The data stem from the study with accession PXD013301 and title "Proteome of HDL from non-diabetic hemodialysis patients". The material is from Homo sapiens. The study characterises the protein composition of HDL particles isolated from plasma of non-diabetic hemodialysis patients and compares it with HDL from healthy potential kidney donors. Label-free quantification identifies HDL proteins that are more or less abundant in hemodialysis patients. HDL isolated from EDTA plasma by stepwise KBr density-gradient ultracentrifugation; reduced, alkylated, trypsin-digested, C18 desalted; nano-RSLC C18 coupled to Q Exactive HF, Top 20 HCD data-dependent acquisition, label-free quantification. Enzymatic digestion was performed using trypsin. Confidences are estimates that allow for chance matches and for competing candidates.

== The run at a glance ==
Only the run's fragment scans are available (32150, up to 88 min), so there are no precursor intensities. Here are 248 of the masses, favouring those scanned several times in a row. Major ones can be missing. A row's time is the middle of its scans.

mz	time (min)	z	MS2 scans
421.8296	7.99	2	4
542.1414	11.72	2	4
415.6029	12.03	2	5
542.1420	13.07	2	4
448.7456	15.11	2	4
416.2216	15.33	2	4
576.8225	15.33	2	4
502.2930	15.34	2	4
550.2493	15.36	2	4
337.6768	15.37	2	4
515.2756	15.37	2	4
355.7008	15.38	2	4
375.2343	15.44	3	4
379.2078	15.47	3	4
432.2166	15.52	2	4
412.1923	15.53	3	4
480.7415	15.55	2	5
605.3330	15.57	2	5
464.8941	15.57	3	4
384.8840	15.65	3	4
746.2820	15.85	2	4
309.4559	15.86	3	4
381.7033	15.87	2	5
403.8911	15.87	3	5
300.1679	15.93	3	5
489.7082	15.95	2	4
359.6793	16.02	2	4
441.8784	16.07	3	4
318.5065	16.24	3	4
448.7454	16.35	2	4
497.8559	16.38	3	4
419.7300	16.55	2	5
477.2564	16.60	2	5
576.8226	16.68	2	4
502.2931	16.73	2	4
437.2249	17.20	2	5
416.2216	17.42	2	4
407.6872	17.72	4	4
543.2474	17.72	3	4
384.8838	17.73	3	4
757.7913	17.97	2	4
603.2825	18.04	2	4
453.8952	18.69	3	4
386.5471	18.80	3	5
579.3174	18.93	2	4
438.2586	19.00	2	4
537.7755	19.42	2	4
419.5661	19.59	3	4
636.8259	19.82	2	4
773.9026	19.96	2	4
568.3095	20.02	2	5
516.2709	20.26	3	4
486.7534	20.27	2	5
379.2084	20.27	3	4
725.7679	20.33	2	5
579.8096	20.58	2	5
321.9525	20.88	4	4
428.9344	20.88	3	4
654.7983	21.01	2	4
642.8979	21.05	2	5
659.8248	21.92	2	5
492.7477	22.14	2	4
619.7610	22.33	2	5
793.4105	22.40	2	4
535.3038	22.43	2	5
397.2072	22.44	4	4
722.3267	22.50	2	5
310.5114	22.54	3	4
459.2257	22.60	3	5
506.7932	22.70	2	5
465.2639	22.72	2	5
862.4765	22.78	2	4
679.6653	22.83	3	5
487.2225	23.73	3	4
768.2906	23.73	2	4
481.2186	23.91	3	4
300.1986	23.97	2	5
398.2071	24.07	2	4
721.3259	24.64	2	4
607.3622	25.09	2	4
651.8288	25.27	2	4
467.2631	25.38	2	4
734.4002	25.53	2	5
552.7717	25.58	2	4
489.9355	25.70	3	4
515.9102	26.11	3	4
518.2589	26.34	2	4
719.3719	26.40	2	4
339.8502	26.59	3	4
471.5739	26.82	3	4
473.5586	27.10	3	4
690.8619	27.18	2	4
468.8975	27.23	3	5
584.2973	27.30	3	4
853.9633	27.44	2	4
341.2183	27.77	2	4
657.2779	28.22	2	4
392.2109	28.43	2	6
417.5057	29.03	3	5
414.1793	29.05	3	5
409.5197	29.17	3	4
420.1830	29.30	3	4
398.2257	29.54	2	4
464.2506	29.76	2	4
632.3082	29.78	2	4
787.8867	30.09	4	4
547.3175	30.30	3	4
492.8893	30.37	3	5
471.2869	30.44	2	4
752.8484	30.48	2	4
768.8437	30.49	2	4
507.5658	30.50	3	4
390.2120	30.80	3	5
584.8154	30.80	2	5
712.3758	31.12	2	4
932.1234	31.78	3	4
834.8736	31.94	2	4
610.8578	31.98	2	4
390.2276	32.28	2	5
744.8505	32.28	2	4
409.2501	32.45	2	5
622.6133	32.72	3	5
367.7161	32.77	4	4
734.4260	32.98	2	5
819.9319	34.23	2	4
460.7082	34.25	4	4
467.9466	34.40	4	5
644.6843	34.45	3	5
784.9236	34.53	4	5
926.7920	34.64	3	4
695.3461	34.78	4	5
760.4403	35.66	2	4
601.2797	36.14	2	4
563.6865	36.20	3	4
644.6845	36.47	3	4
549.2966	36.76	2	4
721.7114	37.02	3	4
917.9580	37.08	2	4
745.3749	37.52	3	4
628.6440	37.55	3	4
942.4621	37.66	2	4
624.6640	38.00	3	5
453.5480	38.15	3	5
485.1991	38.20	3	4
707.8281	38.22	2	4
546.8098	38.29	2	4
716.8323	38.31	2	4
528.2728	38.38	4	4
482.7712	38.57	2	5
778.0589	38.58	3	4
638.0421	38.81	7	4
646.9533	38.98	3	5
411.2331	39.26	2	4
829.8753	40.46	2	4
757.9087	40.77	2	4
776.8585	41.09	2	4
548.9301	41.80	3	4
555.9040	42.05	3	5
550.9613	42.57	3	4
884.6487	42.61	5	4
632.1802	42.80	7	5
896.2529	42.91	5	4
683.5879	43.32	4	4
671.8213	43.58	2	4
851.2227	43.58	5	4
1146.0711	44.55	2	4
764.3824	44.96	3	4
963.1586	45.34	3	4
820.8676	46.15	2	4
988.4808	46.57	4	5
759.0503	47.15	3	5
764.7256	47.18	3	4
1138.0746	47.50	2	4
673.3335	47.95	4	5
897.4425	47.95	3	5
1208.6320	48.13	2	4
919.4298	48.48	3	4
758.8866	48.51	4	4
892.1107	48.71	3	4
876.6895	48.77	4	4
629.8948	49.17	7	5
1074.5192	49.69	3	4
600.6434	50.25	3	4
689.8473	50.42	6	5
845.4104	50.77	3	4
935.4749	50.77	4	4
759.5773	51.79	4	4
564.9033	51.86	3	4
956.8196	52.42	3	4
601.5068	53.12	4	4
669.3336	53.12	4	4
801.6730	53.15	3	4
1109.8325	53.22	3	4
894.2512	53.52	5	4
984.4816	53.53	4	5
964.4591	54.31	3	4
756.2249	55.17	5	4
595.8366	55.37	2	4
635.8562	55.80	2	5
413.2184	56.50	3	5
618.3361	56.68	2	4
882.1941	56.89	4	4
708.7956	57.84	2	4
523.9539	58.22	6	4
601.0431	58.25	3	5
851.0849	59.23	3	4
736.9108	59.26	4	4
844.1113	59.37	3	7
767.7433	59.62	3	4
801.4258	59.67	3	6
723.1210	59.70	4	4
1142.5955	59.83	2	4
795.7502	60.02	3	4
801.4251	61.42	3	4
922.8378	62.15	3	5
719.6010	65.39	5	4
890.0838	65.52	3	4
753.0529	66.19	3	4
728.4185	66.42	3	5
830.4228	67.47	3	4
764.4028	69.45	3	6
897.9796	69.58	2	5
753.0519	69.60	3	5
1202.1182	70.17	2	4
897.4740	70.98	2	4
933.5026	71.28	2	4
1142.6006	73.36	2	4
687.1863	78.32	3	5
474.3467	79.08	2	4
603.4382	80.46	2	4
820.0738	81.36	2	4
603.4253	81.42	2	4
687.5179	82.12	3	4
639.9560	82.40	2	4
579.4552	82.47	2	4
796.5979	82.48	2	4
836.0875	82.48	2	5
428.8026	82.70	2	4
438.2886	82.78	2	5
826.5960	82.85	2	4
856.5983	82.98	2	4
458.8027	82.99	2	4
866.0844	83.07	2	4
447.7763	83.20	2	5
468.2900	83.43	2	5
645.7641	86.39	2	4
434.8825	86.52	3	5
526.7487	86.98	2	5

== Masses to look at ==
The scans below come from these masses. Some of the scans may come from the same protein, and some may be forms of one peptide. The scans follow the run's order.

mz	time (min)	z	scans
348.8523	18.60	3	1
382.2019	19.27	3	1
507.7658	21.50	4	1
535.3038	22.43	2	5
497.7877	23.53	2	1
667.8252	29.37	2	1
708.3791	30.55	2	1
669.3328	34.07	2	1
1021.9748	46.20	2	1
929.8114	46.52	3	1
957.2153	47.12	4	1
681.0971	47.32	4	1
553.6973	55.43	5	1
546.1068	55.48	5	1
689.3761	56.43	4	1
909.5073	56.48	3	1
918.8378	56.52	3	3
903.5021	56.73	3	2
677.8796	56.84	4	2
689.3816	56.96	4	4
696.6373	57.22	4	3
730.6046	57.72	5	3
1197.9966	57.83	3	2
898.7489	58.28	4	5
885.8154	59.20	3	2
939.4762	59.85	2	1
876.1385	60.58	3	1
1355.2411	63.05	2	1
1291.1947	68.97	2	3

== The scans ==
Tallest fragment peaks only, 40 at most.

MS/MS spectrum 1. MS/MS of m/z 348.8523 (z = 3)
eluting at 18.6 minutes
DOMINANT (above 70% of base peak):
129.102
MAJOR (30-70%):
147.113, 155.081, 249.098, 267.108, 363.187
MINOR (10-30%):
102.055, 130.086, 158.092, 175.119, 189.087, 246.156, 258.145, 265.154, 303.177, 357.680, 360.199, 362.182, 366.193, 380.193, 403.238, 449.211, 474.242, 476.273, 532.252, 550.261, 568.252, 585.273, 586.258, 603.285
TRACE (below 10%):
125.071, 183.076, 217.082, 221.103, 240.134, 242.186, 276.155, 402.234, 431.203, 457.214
Putative peptide: EALKENGGAR [0.99]
From: Apolipoprotein A-I (APOA1, P02647)
Peak identities:
* 586.26 = y6-NH3
* 175.12 = y1
* 360.20 = y4
* 603.29 = y6
* 246.16 = y2
* 102.06 = a1
* 303.18 = y3
* 357.68 = y7-NH3++
* 474.24 = y5
* 585.27 = y6-H2O
* 366.19 = y7++
* 158.09 = y1-NH3
* 457.21 = y5-NH3
* 183.08 = b2-H2O

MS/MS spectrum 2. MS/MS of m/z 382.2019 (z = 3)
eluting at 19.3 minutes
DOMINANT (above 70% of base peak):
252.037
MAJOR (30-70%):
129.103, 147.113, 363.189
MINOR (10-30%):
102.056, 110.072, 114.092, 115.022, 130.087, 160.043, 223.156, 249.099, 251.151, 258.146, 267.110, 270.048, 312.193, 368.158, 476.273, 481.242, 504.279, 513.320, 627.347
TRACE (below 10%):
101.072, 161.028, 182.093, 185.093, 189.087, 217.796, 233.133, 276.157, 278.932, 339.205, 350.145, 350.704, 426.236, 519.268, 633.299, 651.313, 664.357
Putative peptide: TEHLSTLSEK [0.90]
From: Apolipoprotein A-I (APOA1, P02647)
Peak identities:
* 363.19 = y3
* 129.10 = y1-H2O
* 147.11 = y1
* 368.16 = b3
* 110.07 = imm(H)
* 130.09 = y1-NH3
* 476.27 = y4
* 258.15 = y2-H2O
* 102.06 = imm(E)
* 481.24 = b4
* 276.16 = y2
* 350.15 = b3-H2O
* 664.36 = y6
* 651.31 = b6-H2O

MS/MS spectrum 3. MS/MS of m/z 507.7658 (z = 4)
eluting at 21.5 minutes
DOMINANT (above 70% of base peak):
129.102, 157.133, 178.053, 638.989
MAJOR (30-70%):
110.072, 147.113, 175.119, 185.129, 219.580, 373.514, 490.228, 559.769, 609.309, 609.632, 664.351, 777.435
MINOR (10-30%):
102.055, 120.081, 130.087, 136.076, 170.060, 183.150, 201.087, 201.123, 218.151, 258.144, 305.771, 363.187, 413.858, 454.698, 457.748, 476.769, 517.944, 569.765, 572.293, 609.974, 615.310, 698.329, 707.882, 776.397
Against scan 2, the neutral mass is about 883.45 Da heavier. Recurring here: scan 2's y1, y3 and y6.
Putative peptide: LAEYHAKATEHLSTLSEK [0.99]
From: Apolipoprotein A-I (APOA1, P02647)
Peak identities:
* 638.99 = y17+++
* 129.10 = y1-H2O
* 157.13 = a2
* 147.11 = y1
* 110.07 = imm(H)
* 664.35 = y6
* 185.13 = b2
* 777.44 = y7
* 130.09 = y1-NH3
* 517.94 = y14+++
* 136.08 = imm(Y)
* 201.12 = internal LS
* 615.31 = y16+++
* 201.09 = internal AE
* 707.88 = y13++
* 572.29 = y15+++
* 102.06 = imm(E)
* 258.14 = y2-H2O
* 457.75 = y8++
* 363.19 = y3

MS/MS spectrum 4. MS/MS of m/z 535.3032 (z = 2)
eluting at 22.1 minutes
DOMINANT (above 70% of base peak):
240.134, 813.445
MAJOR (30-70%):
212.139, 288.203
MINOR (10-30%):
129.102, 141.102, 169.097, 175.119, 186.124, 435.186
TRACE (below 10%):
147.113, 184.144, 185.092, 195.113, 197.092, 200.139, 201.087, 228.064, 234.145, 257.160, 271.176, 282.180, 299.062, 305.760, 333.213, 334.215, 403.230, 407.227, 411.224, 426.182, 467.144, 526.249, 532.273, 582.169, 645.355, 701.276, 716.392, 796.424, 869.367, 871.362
Putative peptide: (cam)-AKPALEDLR [0.55] / AK(cam)PALEDLR [0.20] / another sequence or form [0.25]
From: Apolipoprotein A-I (APOA1, P02647), if the peptide is right
Peak identities (first sequence):
* 813.45 = y7
* 240.13 = b2-NH3
* 288.20 = y2
* 141.10 = internal PA-CO
* 169.10 = internal PA
* 175.12 = y1
* 526.25 = internal PALED
* 403.23 = y3
* 407.23 = y7++
* 716.39 = y6
* 645.36 = y5
* 532.27 = y4
* 796.42 = y7-NH3
* 282.18 = internal PAL
* 257.16 = b2
* 411.22 = internal PALE
* 271.18 = y2-NH3

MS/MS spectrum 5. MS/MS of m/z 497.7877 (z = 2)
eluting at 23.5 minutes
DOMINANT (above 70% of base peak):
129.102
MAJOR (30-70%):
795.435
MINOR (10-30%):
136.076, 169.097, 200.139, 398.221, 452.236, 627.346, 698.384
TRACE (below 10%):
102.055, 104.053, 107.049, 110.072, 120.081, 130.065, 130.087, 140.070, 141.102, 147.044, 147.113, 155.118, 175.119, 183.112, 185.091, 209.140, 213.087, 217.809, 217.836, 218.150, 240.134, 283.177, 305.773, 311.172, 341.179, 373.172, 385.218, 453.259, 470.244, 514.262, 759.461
Putative peptide: AKPALED(-h2o)LR [0.80] / AKPALE(-h2o)DLR [0.05]
From: Apolipoprotein A-I (APOA1, P02647)
Peak identities (first sequence):
* 795.44 = y7
* 200.14 = b2
* 398.22 = y7++
* 627.35 = y5
* 698.38 = y6
* 102.06 = imm(E)
* 175.12 = y1
* 183.11 = b2-NH3
* 514.26 = y4
* 385.22 = y3
* 453.26 = y8-H2O++
* 341.18 = y6-NH3++

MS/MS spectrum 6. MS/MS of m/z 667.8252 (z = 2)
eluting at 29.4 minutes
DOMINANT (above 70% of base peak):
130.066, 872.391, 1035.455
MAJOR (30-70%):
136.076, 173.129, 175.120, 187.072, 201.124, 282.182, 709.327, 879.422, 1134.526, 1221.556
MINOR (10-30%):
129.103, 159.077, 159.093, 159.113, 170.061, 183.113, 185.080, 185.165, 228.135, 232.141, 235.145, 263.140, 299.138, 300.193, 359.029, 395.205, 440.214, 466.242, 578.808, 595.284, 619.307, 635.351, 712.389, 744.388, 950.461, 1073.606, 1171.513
Putative peptide: ISVYYNEAYGR [0.99]
From: Tubulin beta-1 chain (TUBB1, Q9H4B7)
Peak identities:
* 1035.46 = y8
* 872.39 = y7
* 282.18 = b3-H2O
* 136.08 = imm(Y)
* 709.33 = y6
* 201.12 = b2
* 175.12 = y1
* 1221.56 = y10
* 173.13 = a2
* 1134.53 = y9
* 235.15 = internal VY-CO
* 466.24 = y4
* 183.11 = b2-H2O
* 595.28 = y5
* 232.14 = y2
* 395.21 = y3
* 300.19 = b3
* 263.14 = internal VY

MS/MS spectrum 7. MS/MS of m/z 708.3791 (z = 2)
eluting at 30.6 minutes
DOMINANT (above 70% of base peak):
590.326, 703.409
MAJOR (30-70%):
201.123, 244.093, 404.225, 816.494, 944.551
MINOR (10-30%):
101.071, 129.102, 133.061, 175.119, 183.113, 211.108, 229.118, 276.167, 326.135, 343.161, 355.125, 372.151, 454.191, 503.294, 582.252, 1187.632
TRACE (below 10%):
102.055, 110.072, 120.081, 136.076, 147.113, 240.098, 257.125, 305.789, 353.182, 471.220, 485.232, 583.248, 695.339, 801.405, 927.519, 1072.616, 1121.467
Putative peptide: EVDQQLLSVQTR [0.99]
From: Tubulin beta-1 chain (TUBB1, Q9H4B7)
Peak identities:
* 590.33 = y5
* 703.41 = y6
* 816.49 = y7
* 201.12 = a2
* 244.09 = internal DQ
* 944.55 = y8
* 404.23 = y3
* 503.29 = y4
* 175.12 = y1
* 326.14 = b3-H2O
* 1187.63 = y10
* 372.15 = internal DQQ
* 276.17 = y2
* 211.11 = b2-H2O
* 101.07 = imm(Q)
* 582.25 = b5-H2O
* 343.16 = internal VDQ
* 454.19 = b4-H2O
* 229.12 = b2
* 695.34 = b6-H2O
* 1072.62 = y9
* 485.23 = internal DQQL
* 927.52 = y8-NH3
* 257.13 = internal QQ
* 102.06 = a1
* 471.22 = internal VDQQ

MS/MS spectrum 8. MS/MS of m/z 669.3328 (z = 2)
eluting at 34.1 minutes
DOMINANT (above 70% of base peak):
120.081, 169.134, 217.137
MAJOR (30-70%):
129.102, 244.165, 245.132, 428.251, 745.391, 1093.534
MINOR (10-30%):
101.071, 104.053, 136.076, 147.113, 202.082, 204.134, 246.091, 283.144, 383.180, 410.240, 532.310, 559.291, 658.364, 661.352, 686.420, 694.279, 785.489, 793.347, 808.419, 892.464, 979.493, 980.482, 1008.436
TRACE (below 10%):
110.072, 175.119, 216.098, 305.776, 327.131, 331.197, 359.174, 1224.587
Putative peptide: IMNSFSVMPSPK [0.99]
From: Tubulin beta-1 chain (TUBB1, Q9H4B7)
Peak identities:
* 217.14 = a2
* 120.08 = imm(F)
* 428.25 = y4
* 129.10 = y1-H2O
* 244.17 = y2
* 745.39 = y7
* 1093.53 = y10
* 245.13 = b2
* 559.29 = y5
* 892.46 = y8
* 979.49 = y9
* 410.24 = y4-H2O
* 147.11 = y1
* 104.05 = imm(M)
* 202.08 = internal NS
* 246.09 = internal MN
* 658.36 = y6
* 359.17 = b3
* 331.20 = y3

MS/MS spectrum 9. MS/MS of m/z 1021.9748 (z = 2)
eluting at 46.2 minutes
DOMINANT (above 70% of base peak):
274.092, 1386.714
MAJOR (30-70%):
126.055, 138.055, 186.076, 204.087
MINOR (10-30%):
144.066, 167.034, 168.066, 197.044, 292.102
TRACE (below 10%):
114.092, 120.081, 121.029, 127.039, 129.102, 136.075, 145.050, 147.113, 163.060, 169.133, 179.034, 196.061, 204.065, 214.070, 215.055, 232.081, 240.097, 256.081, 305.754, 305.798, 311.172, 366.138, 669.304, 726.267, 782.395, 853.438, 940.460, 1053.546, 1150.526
Putative peptide: VSFLSALEEYTK with O-linked sugar of composition HexNAc1Hex1NeuAc1 (+656.228 Da) (unlocalised) [0.90]
From: Apolipoprotein A-I (APOA1, P02647)
Peak identities:
* 274.09 = NeuAc-H2O oxonium
* 1386.71 = Y0
* 204.09 = HexNAc oxonium
* 186.08 = HexNAc-H2O oxonium
* 138.06 = HexNAc fragment oxonium
* 144.07 = HexNAc fragment oxonium
* 292.10 = NeuAc oxonium
* 168.07 = HexNAc-2H2O oxonium
* 120.08 = imm(F)
* 940.46 = y8
* 366.14 = HexHexNAc oxonium
* 853.44 = y7
* 129.10 = y1-H2O
* 147.11 = y1
* 782.40 = y6
* 669.30 = y5
* 1053.55 = y9
* 136.08 = imm(Y)

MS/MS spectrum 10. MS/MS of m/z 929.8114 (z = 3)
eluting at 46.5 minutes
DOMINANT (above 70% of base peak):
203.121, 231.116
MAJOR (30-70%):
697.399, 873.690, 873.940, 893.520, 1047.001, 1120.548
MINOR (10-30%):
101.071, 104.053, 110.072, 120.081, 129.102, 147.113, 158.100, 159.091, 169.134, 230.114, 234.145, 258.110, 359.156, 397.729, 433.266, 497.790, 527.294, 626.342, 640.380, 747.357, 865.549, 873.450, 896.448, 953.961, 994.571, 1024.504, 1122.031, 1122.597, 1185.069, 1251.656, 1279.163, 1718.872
Putative peptide: MVVSMTLGLHPWIANIDDTQYLAAK [0.60] / another sequence or form [0.40]
From: Beta-Ala-His dipeptidase (CNDP1, Q96KN2), if the peptide is right
Peak identities:
* 203.12 = a2
* 231.12 = b2
* 1120.55 = y10-NH3
* 159.09 = imm(W)
* 129.10 = y1-H2O
* 104.05 = imm(M)
* 1185.07 = b21-NH3++
* 147.11 = y1
* 110.07 = imm(H)
* 1279.16 = y23++
* 1718.87 = y15
* 1024.50 = y9
* 101.07 = imm(Q)
* 397.73 = y7++

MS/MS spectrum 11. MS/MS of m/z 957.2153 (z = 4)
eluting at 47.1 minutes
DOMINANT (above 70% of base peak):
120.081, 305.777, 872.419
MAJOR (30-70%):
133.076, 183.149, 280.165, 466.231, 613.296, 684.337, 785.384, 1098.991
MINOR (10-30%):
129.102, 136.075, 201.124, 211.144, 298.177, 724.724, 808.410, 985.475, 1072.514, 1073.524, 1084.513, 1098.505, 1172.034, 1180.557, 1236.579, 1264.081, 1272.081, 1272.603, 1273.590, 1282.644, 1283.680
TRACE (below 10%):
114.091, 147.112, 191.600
Putative peptide: FATTFYQHLADSKNDNDNIFLSPLSISTAFAM(ox)TK with an M+1 precursor [0.50] / FATTFYQHLADSKNDN(deam)DNIFLSPLSISTAFAM(ox)TK [0.10] / FATTFYQHLADSKN(deam)DNDNIFLSPLSISTAFAM(ox)TK [0.10] / FATTFYQHLADSKNDNDN(deam)IFLSPLSISTAFAM(ox)TK [0.05] / another sequence or form [0.25]
From: Antithrombin-III (SERPINC1, P01008), if the peptide is right
Peak identities (first sequence):
* 120.08 = imm(F)
* 872.42 = y8
* 280.17 = internal LSP-H2O
* 183.15 = internal PL-CO
* 613.30 = y5
* 785.38 = y7
* 466.23 = y4
* 684.34 = y6
* 298.18 = internal LSP
* 136.08 = imm(Y)
* 1073.52 = y10 M+1
* 1072.51 = y10
* 1272.08 = b22++
* 1098.51 = b19++
* 211.14 = internal PL
* 1172.03 = b20++
* 129.10 = y1-H2O
* 1180.56 = b10
* 201.12 = internal LS
* 147.11 = y1

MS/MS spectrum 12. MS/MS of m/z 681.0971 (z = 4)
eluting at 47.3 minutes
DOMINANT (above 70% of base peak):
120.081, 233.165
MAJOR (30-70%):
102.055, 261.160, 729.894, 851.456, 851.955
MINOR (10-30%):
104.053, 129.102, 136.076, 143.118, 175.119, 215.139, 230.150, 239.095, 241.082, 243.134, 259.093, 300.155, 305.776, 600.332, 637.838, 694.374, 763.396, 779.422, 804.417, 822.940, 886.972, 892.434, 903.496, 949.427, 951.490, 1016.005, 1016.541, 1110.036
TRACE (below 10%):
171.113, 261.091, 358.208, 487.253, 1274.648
Putative peptide: FIIEGMEEAGSVALEELVEKEKDR [0.99]
From: Beta-Ala-His dipeptidase (CNDP1, Q96KN2)
Peak identities:
* 233.17 = a2
* 120.08 = imm(F)
* 729.89 = y12++
* 851.96 = y15++ M+1
* 261.16 = b2
* 851.46 = y15++
* 102.06 = imm(E)
* 694.37 = y11++
* 243.13 = internal IE
* 175.12 = y1
* 886.97 = y16++
* 215.14 = internal IE-CO
* 104.05 = imm(M)
* 143.12 = internal VA-CO
* 300.16 = internal IEG
* 951.49 = y17++
* 804.42 = y6
* 637.84 = y10++
* 779.42 = y13++
* 822.94 = y14++
* 903.50 = y7
* 259.09 = internal EE
* 949.43 = b8
* 241.08 = internal EE-H2O
* 1110.04 = y20++
* 1016.01 = y18++
* 261.09 = internal ME
* 171.11 = internal VA
* 1274.65 = y10

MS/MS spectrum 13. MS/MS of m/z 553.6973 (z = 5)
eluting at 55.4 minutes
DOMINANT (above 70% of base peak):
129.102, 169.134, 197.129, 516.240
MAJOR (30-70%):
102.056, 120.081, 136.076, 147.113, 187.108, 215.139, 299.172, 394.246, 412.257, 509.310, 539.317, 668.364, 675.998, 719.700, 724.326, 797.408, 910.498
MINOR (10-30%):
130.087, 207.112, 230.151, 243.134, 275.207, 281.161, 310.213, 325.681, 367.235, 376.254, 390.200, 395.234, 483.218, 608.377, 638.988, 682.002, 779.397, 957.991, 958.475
Putative peptide: unidentified

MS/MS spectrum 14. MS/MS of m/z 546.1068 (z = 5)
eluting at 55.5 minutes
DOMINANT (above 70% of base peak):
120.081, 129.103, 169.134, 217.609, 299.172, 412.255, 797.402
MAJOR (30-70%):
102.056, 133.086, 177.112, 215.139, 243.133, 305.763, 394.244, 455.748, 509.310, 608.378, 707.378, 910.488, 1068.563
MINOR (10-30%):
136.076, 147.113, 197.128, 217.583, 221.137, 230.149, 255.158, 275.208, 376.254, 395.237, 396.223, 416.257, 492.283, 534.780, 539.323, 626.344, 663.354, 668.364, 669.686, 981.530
Putative peptide: QGLLPVLESFKVSFLSALEEYTKK [0.99]
From: Apolipoprotein A-I (APOA1, P02647)
Peak identities:
* 412.26 = b4
* 129.10 = y1-H2O
* 299.17 = b3
* 120.08 = imm(F)
* 169.13 = internal PV-CO
* 797.40 = y6
* 509.31 = b5
* 608.38 = b6
* 1068.56 = y9
* 215.14 = internal LE-CO
* 243.13 = internal LE
* 455.75 = y7++
* 102.06 = imm(E)
* 910.49 = y7
* 394.24 = b4-H2O
* 534.78 = y9++
* 197.13 = internal PV
* 147.11 = y1
* 981.53 = y8
* 230.15 = internal TK
* 668.36 = y5
* 376.25 = y3
* 492.28 = b5-NH3
* 275.21 = y2
* 136.08 = imm(Y)
* 626.34 = y16+++
* 539.32 = y4

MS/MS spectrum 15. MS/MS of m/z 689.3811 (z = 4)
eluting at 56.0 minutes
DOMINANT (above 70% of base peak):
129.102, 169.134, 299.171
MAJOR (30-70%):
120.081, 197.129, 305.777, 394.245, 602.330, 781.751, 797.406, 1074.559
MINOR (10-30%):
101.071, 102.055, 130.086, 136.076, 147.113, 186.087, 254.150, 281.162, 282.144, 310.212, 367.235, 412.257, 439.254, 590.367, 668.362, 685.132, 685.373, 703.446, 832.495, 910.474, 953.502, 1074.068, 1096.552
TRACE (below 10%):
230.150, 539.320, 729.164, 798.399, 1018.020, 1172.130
Putative peptide: QGLLPVLESFKVSFLS(fo)ALEEYTKK [0.35] / another sequence or form [0.65]
From: Apolipoprotein A-I (APOA1, P02647), if the peptide is right
Peak identities:
* 169.13 = internal PV-CO
* 129.10 = y1-H2O
* 299.17 = b3
* 197.13 = internal PV
* 394.25 = b4-H2O
* 120.08 = imm(F)
* 797.41 = y6
* 781.75 = y20+++
* 590.37 = b6-H2O
* 186.09 = b2
* 282.14 = b3-NH3
* 147.11 = y1
* 310.21 = internal LPV
* 1096.55 = y9
* 136.08 = imm(Y)
* 668.36 = y5
* 102.06 = imm(E)
* 1074.07 = y18++
* 832.50 = b8-H2O
* 439.25 = internal PVLE
* 412.26 = b4
* 703.45 = b7-H2O
* 101.07 = a1
* 130.09 = y1-NH3
* 281.16 = b3-H2O
* 539.32 = y4
* 1172.13 = y20++
* 230.15 = internal TK

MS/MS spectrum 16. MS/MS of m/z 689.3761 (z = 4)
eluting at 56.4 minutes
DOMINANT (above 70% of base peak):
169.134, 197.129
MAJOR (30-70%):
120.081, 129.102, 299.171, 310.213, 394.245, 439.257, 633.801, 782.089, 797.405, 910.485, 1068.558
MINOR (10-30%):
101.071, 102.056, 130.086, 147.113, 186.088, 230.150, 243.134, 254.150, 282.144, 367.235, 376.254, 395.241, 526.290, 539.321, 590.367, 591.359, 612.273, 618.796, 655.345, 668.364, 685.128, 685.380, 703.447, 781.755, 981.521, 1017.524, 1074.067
Putative peptide: QGLLPVLES(fo)FKVSFLSALEEYTKK [0.40] / QGLLPVLESFKVS(fo)FLSALEEYTKK [0.40] / another sequence or form [0.20]
From: Apolipoprotein A-I (APOA1, P02647), if the peptide is right
Peak identities (first sequence):
* 169.13 = internal PV-CO
* 197.13 = internal PV
* 129.10 = y1-H2O
* 299.17 = b3
* 797.41 = y6
* 120.08 = imm(F)
* 394.25 = b4-H2O
* 782.09 = y20+++ M+1
* 1068.56 = y9
* 439.26 = internal PVLE
* 310.21 = internal LPV
* 910.49 = y7
* 668.36 = y5
* 590.37 = b6-H2O
* 781.76 = y20+++
* 147.11 = y1
* 1074.07 = y18++
* 981.52 = y8
* 243.13 = internal LE
* 186.09 = b2
* 282.14 = b3-NH3
* 539.32 = y4
* 101.07 = a1
* 230.15 = internal TK
* 130.09 = y1-NH3
* 376.25 = y3
* 102.06 = imm(E)
* 703.45 = b7-H2O
* 685.38 = precursor-NH3++++ M+1
* 685.13 = precursor-NH3++++
* 1017.52 = y17++

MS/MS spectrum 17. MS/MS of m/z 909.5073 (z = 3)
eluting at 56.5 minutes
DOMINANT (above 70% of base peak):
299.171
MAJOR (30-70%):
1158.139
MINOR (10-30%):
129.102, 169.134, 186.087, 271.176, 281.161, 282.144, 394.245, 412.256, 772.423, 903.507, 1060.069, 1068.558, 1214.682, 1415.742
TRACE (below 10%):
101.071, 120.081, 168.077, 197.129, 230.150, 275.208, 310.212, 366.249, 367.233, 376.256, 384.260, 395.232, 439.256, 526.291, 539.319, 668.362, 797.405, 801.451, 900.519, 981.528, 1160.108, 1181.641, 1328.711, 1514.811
The same neutral mass as scan 14, in a different charge state. Recurring here: that scan's b4, y2, y3, y4, y5, y6, y8 and y9.
Putative peptide: QGLLPVLESFKVSFLSALEEYTKK [0.99]
From: Apolipoprotein A-I (APOA1, P02647)
Peak identities:
* 299.17 = b3
* 1158.14 = y20++
* 129.10 = y1-H2O
* 186.09 = b2
* 1068.56 = y9
* 394.25 = b4-H2O
* 169.13 = internal PV-CO
* 1415.74 = y12
* 412.26 = b4
* 282.14 = b3-NH3
* 903.51 = precursor-H2O+++
* 271.18 = a3
* 281.16 = b3-H2O
* 1214.68 = y21++
* 1060.07 = y18++
* 197.13 = internal PV
* 1181.64 = y10
* 1514.81 = y13
* 981.53 = y8
* 539.32 = y4
* 395.23 = b4-NH3
* 668.36 = y5
* 384.26 = a4
* 797.41 = y6
* 168.08 = b2-H2O
* 310.21 = internal LPV
* 439.26 = internal PVLE
* 120.08 = imm(F)
* 376.26 = y3
* 275.21 = y2
* 101.07 = a1
* 1328.71 = y11
* 230.15 = internal TK
* 526.29 = internal PVLES

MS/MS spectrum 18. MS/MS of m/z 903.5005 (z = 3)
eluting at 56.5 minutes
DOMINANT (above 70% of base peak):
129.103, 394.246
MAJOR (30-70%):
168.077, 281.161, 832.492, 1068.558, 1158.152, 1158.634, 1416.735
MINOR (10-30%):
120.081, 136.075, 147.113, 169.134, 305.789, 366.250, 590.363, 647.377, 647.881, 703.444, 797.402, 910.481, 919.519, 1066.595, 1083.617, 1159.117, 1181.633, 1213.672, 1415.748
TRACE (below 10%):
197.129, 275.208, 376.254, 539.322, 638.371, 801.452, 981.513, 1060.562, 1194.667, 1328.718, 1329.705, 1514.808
Putative peptide: QGLLPVLE(-h2o)SFKVSFLSALEEYTKK [0.40] / QGLLPVLES(-h2o)FKVSFLSALEEYTKK [0.25] / another sequence or form [0.35]
From: Apolipoprotein A-I (APOA1, P02647), if the peptide is right
Peak identities (first sequence):
* 129.10 = y1-H2O
* 394.25 = b4-H2O
* 1158.63 = b21-NH3++
* 281.16 = b3-H2O
* 1068.56 = y9
* 168.08 = b2-H2O
* 832.49 = b8
* 120.08 = imm(F)
* 1415.75 = y12
* 797.40 = y6
* 590.36 = b6-H2O
* 147.11 = y1
* 1181.63 = y10
* 1066.60 = b10
* 136.08 = imm(Y)
* 910.48 = y7
* 919.52 = b9
* 647.88 = b12++ M+1
* 169.13 = internal PV-CO
* 703.44 = b7-H2O
* 647.38 = b12++
* 376.25 = y3
* 197.13 = internal PV
* 638.37 = b12-H2O++
* 1514.81 = y13
* 981.51 = y8
* 539.32 = y4
* 1194.67 = b11
* 275.21 = y2
* 1328.72 = y11

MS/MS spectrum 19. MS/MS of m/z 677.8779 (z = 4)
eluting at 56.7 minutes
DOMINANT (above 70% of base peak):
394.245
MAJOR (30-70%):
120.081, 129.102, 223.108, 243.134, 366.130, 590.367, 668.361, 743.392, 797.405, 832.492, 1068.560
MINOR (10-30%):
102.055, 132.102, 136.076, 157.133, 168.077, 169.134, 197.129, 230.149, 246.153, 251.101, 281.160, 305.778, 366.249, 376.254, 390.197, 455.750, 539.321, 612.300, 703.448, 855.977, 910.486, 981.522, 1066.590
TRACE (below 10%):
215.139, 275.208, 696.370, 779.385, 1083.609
Putative peptide: QGLLPVLE(-h2o)SFKVSFLSALEEYTKK [0.15] / QGLLPVLESFKVS(-h2o)FLSALEEYTKK [0.10] / QGLLPVLES(-h2o)FKVSFLSALEEYTKK [0.10] / another sequence or form [0.65]
From: Apolipoprotein A-I (APOA1, P02647), if the peptide is right
Peak identities (first sequence):
* 394.25 = b4-H2O
* 797.41 = y6
* 590.37 = b6-H2O
* 129.10 = y1-H2O
* 120.08 = imm(F)
* 243.13 = internal LE
* 1068.56 = y9
* 832.49 = b8
* 668.36 = y5
* 910.49 = y7
* 703.45 = b7-H2O
* 281.16 = b3-H2O
* 539.32 = y4
* 168.08 = b2-H2O
* 102.06 = imm(E)
* 981.52 = y8
* 136.08 = imm(Y)
* 455.75 = y7++
* 230.15 = internal TK
* 376.25 = y3
* 197.13 = internal PV
* 169.13 = internal PV-CO
* 390.20 = y6-H2O++
* 1066.59 = b10
* 855.98 = b16-NH3++
* 215.14 = internal LE-CO
* 779.39 = y6-H2O
* 275.21 = y2

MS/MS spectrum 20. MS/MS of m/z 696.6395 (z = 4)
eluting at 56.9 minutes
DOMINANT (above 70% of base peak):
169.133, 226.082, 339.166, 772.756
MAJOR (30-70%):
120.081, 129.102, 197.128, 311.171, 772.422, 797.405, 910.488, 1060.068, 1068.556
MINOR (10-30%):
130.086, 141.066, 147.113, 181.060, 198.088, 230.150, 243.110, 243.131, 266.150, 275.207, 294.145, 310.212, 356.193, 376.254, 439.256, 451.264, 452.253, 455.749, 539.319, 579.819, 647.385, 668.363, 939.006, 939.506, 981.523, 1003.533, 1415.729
Putative peptide: not identified

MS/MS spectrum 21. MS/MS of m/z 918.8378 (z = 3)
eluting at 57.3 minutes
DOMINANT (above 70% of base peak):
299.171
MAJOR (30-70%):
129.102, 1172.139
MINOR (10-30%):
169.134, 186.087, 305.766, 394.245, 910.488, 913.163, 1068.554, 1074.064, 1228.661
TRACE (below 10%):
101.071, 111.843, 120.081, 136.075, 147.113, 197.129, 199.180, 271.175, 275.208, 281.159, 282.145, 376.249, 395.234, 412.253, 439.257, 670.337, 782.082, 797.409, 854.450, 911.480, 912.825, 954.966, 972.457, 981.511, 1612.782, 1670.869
Putative peptide: QGLLPVLESFKVS(fo)FLSALEEYTKK [0.35] / QGLLPVLES(fo)FKVSFLSALEEYTKK [0.30] / QGLLPVLESFK(fo)VSFLSALEEYTKK [0.20]
From: Apolipoprotein A-I (APOA1, P02647)
Peak identities (first sequence):
* 299.17 = b3
* 1172.14 = y20++
* 129.10 = y1-H2O
* 169.13 = internal PV-CO
* 913.16 = precursor-NH3+++
* 1068.55 = y9
* 186.09 = b2
* 910.49 = y7
* 1228.66 = y21++
* 394.25 = b4-H2O
* 1074.06 = y18++
* 912.83 = precursor-H2O+++
* 120.08 = imm(F)
* 197.13 = internal PV
* 281.16 = b3-H2O
* 282.15 = b3-NH3
* 412.25 = b4
* 271.18 = a3
* 147.11 = y1
* 797.41 = y6
* 981.51 = y8
* 136.08 = imm(Y)
* 1670.87 = y14
* 101.07 = a1
* 395.23 = b4-NH3
* 376.25 = y3
* 275.21 = y2
* 439.26 = internal PVLE

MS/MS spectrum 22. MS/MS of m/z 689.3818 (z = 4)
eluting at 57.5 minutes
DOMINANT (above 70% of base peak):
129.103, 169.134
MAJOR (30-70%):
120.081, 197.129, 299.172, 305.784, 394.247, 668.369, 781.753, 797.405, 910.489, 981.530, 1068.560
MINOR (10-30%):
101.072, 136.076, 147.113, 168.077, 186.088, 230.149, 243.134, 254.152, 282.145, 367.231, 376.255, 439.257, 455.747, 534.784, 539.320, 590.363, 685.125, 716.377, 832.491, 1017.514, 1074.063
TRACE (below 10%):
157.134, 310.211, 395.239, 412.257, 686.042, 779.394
Putative peptide: QGLLPVLES(fo)FKVSFLSALEEYTKK [0.40] / QGLLPVLESFKVS(fo)FLSALEEYTKK [0.40] / another sequence or form [0.20]
From: Apolipoprotein A-I (APOA1, P02647), if the peptide is right
Peak identities (first sequence):
* 169.13 = internal PV-CO
* 129.10 = y1-H2O
* 797.41 = y6
* 197.13 = internal PV
* 299.17 = b3
* 120.08 = imm(F)
* 1068.56 = y9
* 781.75 = y20+++
* 394.25 = b4-H2O
* 910.49 = y7
* 668.37 = y5
* 981.53 = y8
* 1074.06 = y18++
* 590.36 = b6-H2O
* 539.32 = y4
* 147.11 = y1
* 282.15 = b3-NH3
* 186.09 = b2
* 136.08 = imm(Y)
* 534.78 = y9++
* 230.15 = internal TK
* 439.26 = internal PVLE
* 685.13 = precursor-NH3++++
* 832.49 = b8-H2O
* 168.08 = b2-H2O
* 1017.51 = y17++
* 455.75 = y7++
* 376.26 = y3
* 243.13 = internal LE
* 101.07 = a1
* 716.38 = y18+++
* 310.21 = internal LPV
* 412.26 = b4
* 779.39 = y6-H2O

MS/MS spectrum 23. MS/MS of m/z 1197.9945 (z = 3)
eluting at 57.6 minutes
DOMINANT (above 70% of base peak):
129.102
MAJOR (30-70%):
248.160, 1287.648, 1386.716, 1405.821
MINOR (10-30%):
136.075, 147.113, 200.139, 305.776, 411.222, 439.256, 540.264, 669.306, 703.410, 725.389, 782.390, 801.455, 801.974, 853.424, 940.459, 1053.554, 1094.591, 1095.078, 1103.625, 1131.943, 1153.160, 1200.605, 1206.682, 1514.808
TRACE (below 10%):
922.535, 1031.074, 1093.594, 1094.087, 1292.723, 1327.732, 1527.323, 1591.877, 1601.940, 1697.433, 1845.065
Putative peptide: AKPALEDLRQGLLPVLESFKVSFLSALEEYTK [0.99]
From: Apolipoprotein A-I (APOA1, P02647)
Peak identities:
* 129.10 = y1-H2O
* 1287.65 = y11
* 1405.82 = b13
* 1386.72 = y12
* 248.16 = y2
* 411.22 = y3
* 940.46 = y8
* 540.26 = y4
* 1053.55 = y9
* 1094.59 = y19++ M+1
* 147.11 = y1
* 200.14 = b2
* 725.39 = b7
* 1514.81 = y13
* 1153.16 = b21++
* 669.31 = y5
* 1200.61 = y10
* 703.41 = b13++
* 439.26 = internal PVLE
* 853.42 = y7
* 782.39 = y6
* 136.08 = imm(Y)
* 1103.63 = b20++
* 1094.09 = y19++
* 922.54 = b17++
* 1031.07 = b19-NH3++
* 1601.94 = b15
* 1292.72 = b12

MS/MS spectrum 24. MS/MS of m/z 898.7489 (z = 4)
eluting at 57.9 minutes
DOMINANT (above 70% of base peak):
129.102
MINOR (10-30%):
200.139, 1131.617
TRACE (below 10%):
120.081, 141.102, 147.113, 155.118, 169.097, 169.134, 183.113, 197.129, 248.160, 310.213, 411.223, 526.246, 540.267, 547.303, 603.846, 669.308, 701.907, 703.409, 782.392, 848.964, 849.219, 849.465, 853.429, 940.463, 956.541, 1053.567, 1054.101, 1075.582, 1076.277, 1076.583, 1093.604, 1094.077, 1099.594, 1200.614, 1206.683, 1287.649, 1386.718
The same neutral mass as scan 23, in a different charge state and at about the same time. Recurring here: scan 23's y5, y6, y7, y8, y10, y11, y12 and y19++.
Putative peptide: AKPALEDLRQGLLPVLESFKVSFLSALEEYTK [0.99]
From: Apolipoprotein A-I (APOA1, P02647)
Peak identities:
* 129.10 = y1-H2O
* 1131.62 = y30+++
* 200.14 = b2
* 1287.65 = y11
* 940.46 = y8
* 1386.72 = y12
* 169.10 = internal PA
* 411.22 = y3
* 1094.08 = y19++
* 248.16 = y2
* 849.47 = y30++++ M+2
* 849.22 = y30++++ M+1
* 540.27 = y4
* 183.11 = b2-NH3
* 1200.61 = y10
* 141.10 = internal PA-CO
* 120.08 = imm(F)
* 853.43 = y7
* 669.31 = y5
* 848.96 = y30++++
* 703.41 = b13++
* 147.11 = y1
* 956.54 = y25+++
* 1075.58 = y28+++
* 197.13 = internal PV
* 782.39 = y6
* 169.13 = internal PV-CO
* 310.21 = internal LPV

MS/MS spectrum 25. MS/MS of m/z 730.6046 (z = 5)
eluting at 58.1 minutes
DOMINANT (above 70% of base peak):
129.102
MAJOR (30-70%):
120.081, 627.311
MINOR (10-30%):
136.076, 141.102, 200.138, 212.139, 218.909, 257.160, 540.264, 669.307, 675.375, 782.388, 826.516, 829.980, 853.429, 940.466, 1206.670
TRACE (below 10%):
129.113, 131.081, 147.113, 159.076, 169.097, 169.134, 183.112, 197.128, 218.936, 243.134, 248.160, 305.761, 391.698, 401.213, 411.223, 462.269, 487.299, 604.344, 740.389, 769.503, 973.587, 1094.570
Putative peptide: no confident match

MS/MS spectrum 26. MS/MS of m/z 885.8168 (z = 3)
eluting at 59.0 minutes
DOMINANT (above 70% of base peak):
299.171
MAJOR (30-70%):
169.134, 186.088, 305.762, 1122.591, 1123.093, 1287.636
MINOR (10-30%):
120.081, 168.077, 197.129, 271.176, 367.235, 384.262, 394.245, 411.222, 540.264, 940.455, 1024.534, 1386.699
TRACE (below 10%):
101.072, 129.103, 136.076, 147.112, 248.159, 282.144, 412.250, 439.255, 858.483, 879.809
Putative peptide: QGLLPVLESFK(cam)VSFLSALEEYTK [0.45] / QGLLPVLE(cam)SFKVSFLSALEEYTK [0.30] / another sequence or form [0.25]
From: Apolipoprotein A-I (APOA1, P02647), if the peptide is right
Peak identities (first sequence):
* 299.17 = b3
* 1123.09 = b20++
* 1122.59 = y19++
* 169.13 = internal PV-CO
* 1287.64 = y11
* 186.09 = b2
* 940.46 = y8
* 197.13 = internal PV
* 394.25 = b4-H2O
* 1386.70 = y12
* 120.08 = imm(F)
* 384.26 = a4
* 411.22 = y3
* 271.18 = a3
* 1024.53 = y17++
* 540.26 = y4
* 168.08 = b2-H2O
* 101.07 = a1
* 858.48 = b15++
* 439.26 = internal PVLE
* 282.14 = b3-NH3
* 879.81 = precursor-H2O+++
* 136.08 = imm(Y)
* 412.25 = b4
* 129.10 = y1-H2O
* 248.16 = y2
* 147.11 = y1

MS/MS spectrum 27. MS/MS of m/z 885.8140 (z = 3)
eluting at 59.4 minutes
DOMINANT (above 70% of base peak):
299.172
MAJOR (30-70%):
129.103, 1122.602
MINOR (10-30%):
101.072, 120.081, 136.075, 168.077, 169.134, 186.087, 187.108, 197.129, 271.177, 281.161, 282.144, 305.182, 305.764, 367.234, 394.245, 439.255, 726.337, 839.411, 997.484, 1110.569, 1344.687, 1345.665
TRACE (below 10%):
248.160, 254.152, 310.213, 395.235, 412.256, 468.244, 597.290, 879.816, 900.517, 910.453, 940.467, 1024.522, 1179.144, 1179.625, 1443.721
Putative peptide: QGLLPVLESFKVSFLSALEEYTK(cam) [0.45] / QGLLPVLESFKVSFLSALEE(cam)YTK [0.15] / another sequence or form [0.40]
From: Apolipoprotein A-I (APOA1, P02647), if the peptide is right
Peak identities (first sequence):
* 299.17 = b3
* 1122.60 = y19++
* 120.08 = imm(F)
* 186.09 = b2
* 997.48 = y8
* 169.13 = internal PV-CO
* 394.25 = b4-H2O
* 1344.69 = y11
* 197.13 = internal PV
* 282.14 = b3-NH3
* 136.08 = imm(Y)
* 187.11 = y1-NH3
* 305.18 = y2
* 439.26 = internal PVLE
* 726.34 = y5
* 281.16 = b3-H2O
* 839.41 = y6
* 271.18 = a3
* 101.07 = a1
* 168.08 = b2-H2O
* 1110.57 = y9
* 910.45 = y7
* 900.52 = b17-NH3++
* 1024.52 = y17++
* 412.26 = b4
* 1179.14 = y20++
* 310.21 = internal LPV
* 468.24 = y3
* 1443.72 = y12
* 395.24 = b4-NH3
* 879.82 = precursor-H2O+++
* 597.29 = y4

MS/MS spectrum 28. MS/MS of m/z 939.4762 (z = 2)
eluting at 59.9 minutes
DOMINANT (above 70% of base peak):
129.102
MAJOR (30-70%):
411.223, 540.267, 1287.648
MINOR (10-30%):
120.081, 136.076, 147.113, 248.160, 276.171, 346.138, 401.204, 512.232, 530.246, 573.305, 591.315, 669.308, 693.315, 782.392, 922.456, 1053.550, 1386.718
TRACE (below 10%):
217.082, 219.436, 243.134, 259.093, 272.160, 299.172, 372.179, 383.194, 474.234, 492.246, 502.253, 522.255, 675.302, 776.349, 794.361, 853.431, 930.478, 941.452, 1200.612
Relative to scan 23, the neutral mass is about 1714.02 Da lighter. The peaks in common include scan 23's y4, y5, y6, y7, y9, y10, y11 and y12.
Putative peptide: ESFKVSFLSALEEYTK [0.99]
From: Apolipoprotein A-I (APOA1, P02647)
Peak identities:
* 129.10 = y1-H2O
* 411.22 = y3
* 1287.65 = y11
* 540.27 = y4
* 120.08 = imm(F)
* 248.16 = y2
* 591.32 = b5
* 1386.72 = y12
* 573.31 = b5-H2O
* 276.17 = internal FK
* 669.31 = y5
* 922.46 = y8-H2O
* 782.39 = y6
* 1053.55 = y9
* 147.11 = y1
* 401.20 = internal SALE
* 346.14 = b3-H2O
* 136.08 = imm(Y)
* 853.43 = y7
* 259.09 = internal EE
* 372.18 = internal LEE
* 243.13 = internal LE
* 1200.61 = y10
* 522.26 = y4-H2O
* 272.16 = internal LSA
* 492.25 = b4
* 930.48 = precursor-H2O++
* 474.23 = b4-H2O
* 217.08 = b2

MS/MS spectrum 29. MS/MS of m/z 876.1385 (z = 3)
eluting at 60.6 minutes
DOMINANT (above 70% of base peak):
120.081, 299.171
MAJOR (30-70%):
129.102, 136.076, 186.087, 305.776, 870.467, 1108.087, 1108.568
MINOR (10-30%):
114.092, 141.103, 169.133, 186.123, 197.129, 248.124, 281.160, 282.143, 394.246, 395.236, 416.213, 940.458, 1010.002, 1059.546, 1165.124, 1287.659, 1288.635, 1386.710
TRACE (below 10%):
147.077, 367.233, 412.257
Putative peptide: QGLLPVLES(fo)FKVSFLSALEEYTK [0.35] / another sequence or form [0.65]
From: Apolipoprotein A-I (APOA1, P02647), if the peptide is right
Peak identities:
* 299.17 = b3
* 120.08 = imm(F)
* 136.08 = imm(Y)
* 1108.09 = y19++
* 186.09 = b2
* 129.10 = y1-H2O
* 870.47 = precursor-NH3+++
* 394.25 = b4-H2O
* 169.13 = internal PV-CO
* 1287.66 = y11
* 940.46 = y8
* 1010.00 = y17++
* 281.16 = b3-H2O
* 282.14 = b3-NH3
* 197.13 = internal PV
* 1386.71 = y12
* 395.24 = b4-NH3
* 1059.55 = y18++
* 412.26 = b4

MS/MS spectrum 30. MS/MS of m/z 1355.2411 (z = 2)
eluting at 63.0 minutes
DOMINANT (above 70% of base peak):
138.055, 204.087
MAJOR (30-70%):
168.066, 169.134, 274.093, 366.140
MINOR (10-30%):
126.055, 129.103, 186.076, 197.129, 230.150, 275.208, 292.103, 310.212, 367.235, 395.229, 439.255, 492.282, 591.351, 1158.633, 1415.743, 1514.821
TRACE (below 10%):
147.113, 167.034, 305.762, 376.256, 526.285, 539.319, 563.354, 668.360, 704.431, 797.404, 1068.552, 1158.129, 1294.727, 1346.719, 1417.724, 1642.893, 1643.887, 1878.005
Against scan 14, the neutral mass is about 17.03 Da lighter. The peaks in common include that scan's y1, y2, y3, y4, y5, y6 and y9. Shifted by that mass: scan 14's b4 to 395.23, b5 to 492.28, b6 to 591.35.
Putative peptide: (pyro)-QGLLPVLESFKVSFLSALEEYTKK [0.99]
From: Apolipoprotein A-I (APOA1, P02647)
Peak identities:
* 439.26 = internal PVLE
* 591.35 = b6
* 129.10 = y1-H2O
* 395.23 = b4
* 1158.63 = y20++ M+1
* 1415.74 = y12
* 367.24 = a4
* 310.21 = internal LPV
* 1514.82 = y13
* 492.28 = b5
* 275.21 = y2
* 376.26 = y3
* 563.35 = a6
* 539.32 = y4
* 1158.13 = y20++
* 1068.55 = y9
* 1643.89 = y14 M+1
* 797.40 = y6
* 1294.73 = b12
* 1642.89 = y14
* 668.36 = y5
* 704.43 = b7
* 526.29 = internal PVLES
* 1346.72 = precursor-NH3++
* 147.11 = y1

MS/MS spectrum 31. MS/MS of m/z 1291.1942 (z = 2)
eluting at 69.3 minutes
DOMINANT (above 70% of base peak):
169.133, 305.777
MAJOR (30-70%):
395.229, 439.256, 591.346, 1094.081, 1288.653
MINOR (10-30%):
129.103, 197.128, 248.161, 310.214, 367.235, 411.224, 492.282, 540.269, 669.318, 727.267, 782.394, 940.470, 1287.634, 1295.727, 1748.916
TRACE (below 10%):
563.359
Relative to scan 30, the neutral mass is about 128.09 Da lighter. The peaks in common include scan 30's b4, b5 and b6. Shifted by that mass: that scan's y3 to 248.16 (y2 here), y4 to 411.22 (y3 here), y5 to 540.27 (y4 here), y6 to 669.32 (y5 here), y9 to 940.47 (y8 here).
Putative peptide: (pyro)-QGLLPVLESFKVSFLSALEEYTK [0.99]
From: Apolipoprotein A-I (APOA1, P02647)
Peak identities:
* 169.13 = internal PV-CO
* 1094.08 = y19++
* 395.23 = b4
* 439.26 = internal PVLE
* 591.35 = b6
* 540.27 = y4
* 1287.63 = y11
* 940.47 = y8
* 129.10 = y1-H2O
* 197.13 = internal PV
* 492.28 = b5
* 248.16 = y2
* 367.24 = a4
* 411.22 = y3
* 310.21 = internal LPV
* 1748.92 = y15
* 669.32 = y5
* 782.39 = y6
* 563.36 = a6

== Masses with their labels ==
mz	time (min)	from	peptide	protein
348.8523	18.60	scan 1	EALKENGGAR	APOA1
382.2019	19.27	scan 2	TEHLSTLSEK	APOA1
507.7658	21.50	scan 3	LAEYHAKATEHLSTLSEK	APOA1
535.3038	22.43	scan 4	(cam)-AKPALEDLR (uncertain)	APOA1, if the peptide is right
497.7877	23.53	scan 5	AKPALED(-h2o)LR (site uncertain)	APOA1
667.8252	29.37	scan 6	ISVYYNEAYGR	TUBB1
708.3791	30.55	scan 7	EVDQQLLSVQTR	TUBB1
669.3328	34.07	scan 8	IMNSFSVMPSPK	TUBB1
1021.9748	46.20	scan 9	VSFLSALEEYTK with O-linked sugar of composition HexNAc1Hex1NeuAc1 (+656.228 Da); the site is not settled	APOA1
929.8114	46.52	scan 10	MVVSMTLGLHPWIANIDDTQYLAAK (uncertain)	CNDP1, if the peptide is right
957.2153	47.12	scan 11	FATTFYQHLADSKNDNDNIFLSPLSISTAFAM(ox)TK with an M+1 precursor (uncertain)	SERPINC1, if the peptide is right
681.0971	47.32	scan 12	FIIEGMEEAGSVALEELVEKEKDR	CNDP1
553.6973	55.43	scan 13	no label	-
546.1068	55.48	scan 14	QGLLPVLESFKVSFLSALEEYTKK	APOA1
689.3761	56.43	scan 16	QGLLPVLES(fo)FKVSFLSALEEYTKK (only a guess)	APOA1, if the peptide is right
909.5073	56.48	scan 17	QGLLPVLESFKVSFLSALEEYTKK	APOA1
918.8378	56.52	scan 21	QGLLPVLESFKVS(fo)FLSALEEYTKK (site uncertain)	APOA1
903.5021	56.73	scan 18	QGLLPVLE(-h2o)SFKVSFLSALEEYTKK (only a guess)	APOA1, if the peptide is right
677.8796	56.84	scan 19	QGLLPVLE(-h2o)SFKVSFLSALEEYTKK (only a guess)	APOA1, if the peptide is right
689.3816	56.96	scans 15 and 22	QGLLPVLES(fo)FKVSFLSALEEYTKK (only a guess)	APOA1, if the peptide is right
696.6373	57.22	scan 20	no label	-
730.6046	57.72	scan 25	no label	-
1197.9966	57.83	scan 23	AKPALEDLRQGLLPVLESFKVSFLSALEEYTK	APOA1
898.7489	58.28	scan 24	AKPALEDLRQGLLPVLESFKVSFLSALEEYTK	APOA1
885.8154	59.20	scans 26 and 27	QGLLPVLESFKVSFLSALEEYTK(cam) (only a guess)	APOA1, if the peptide is right
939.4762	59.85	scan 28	ESFKVSFLSALEEYTK	APOA1
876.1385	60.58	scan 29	QGLLPVLES(fo)FKVSFLSALEEYTK (only a guess)	APOA1, if the peptide is right
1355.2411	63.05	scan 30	(pyro)-QGLLPVLESFKVSFLSALEEYTKK	APOA1
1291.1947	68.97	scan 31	(pyro)-QGLLPVLESFKVSFLSALEEYTK	APOA1

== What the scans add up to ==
- Scans 1, 2, 3, 5, 9, 14, 17, 21, 23, 24, 28, 30 and 31: 9 peptides of Apolipoprotein A-I (APOA1, P02647). These scans cover residues 203-263 of its 267 residues. Scans 4, 15, 16, 18, 19, 22, 26, 27 and 29 may belong here too.
- Scans 6, 7 and 8: 3 peptides of Tubulin beta-1 chain (TUBB1, Q9H4B7). These scans cover residues 47-57, 163-174 and 325-336 of its 451 residues.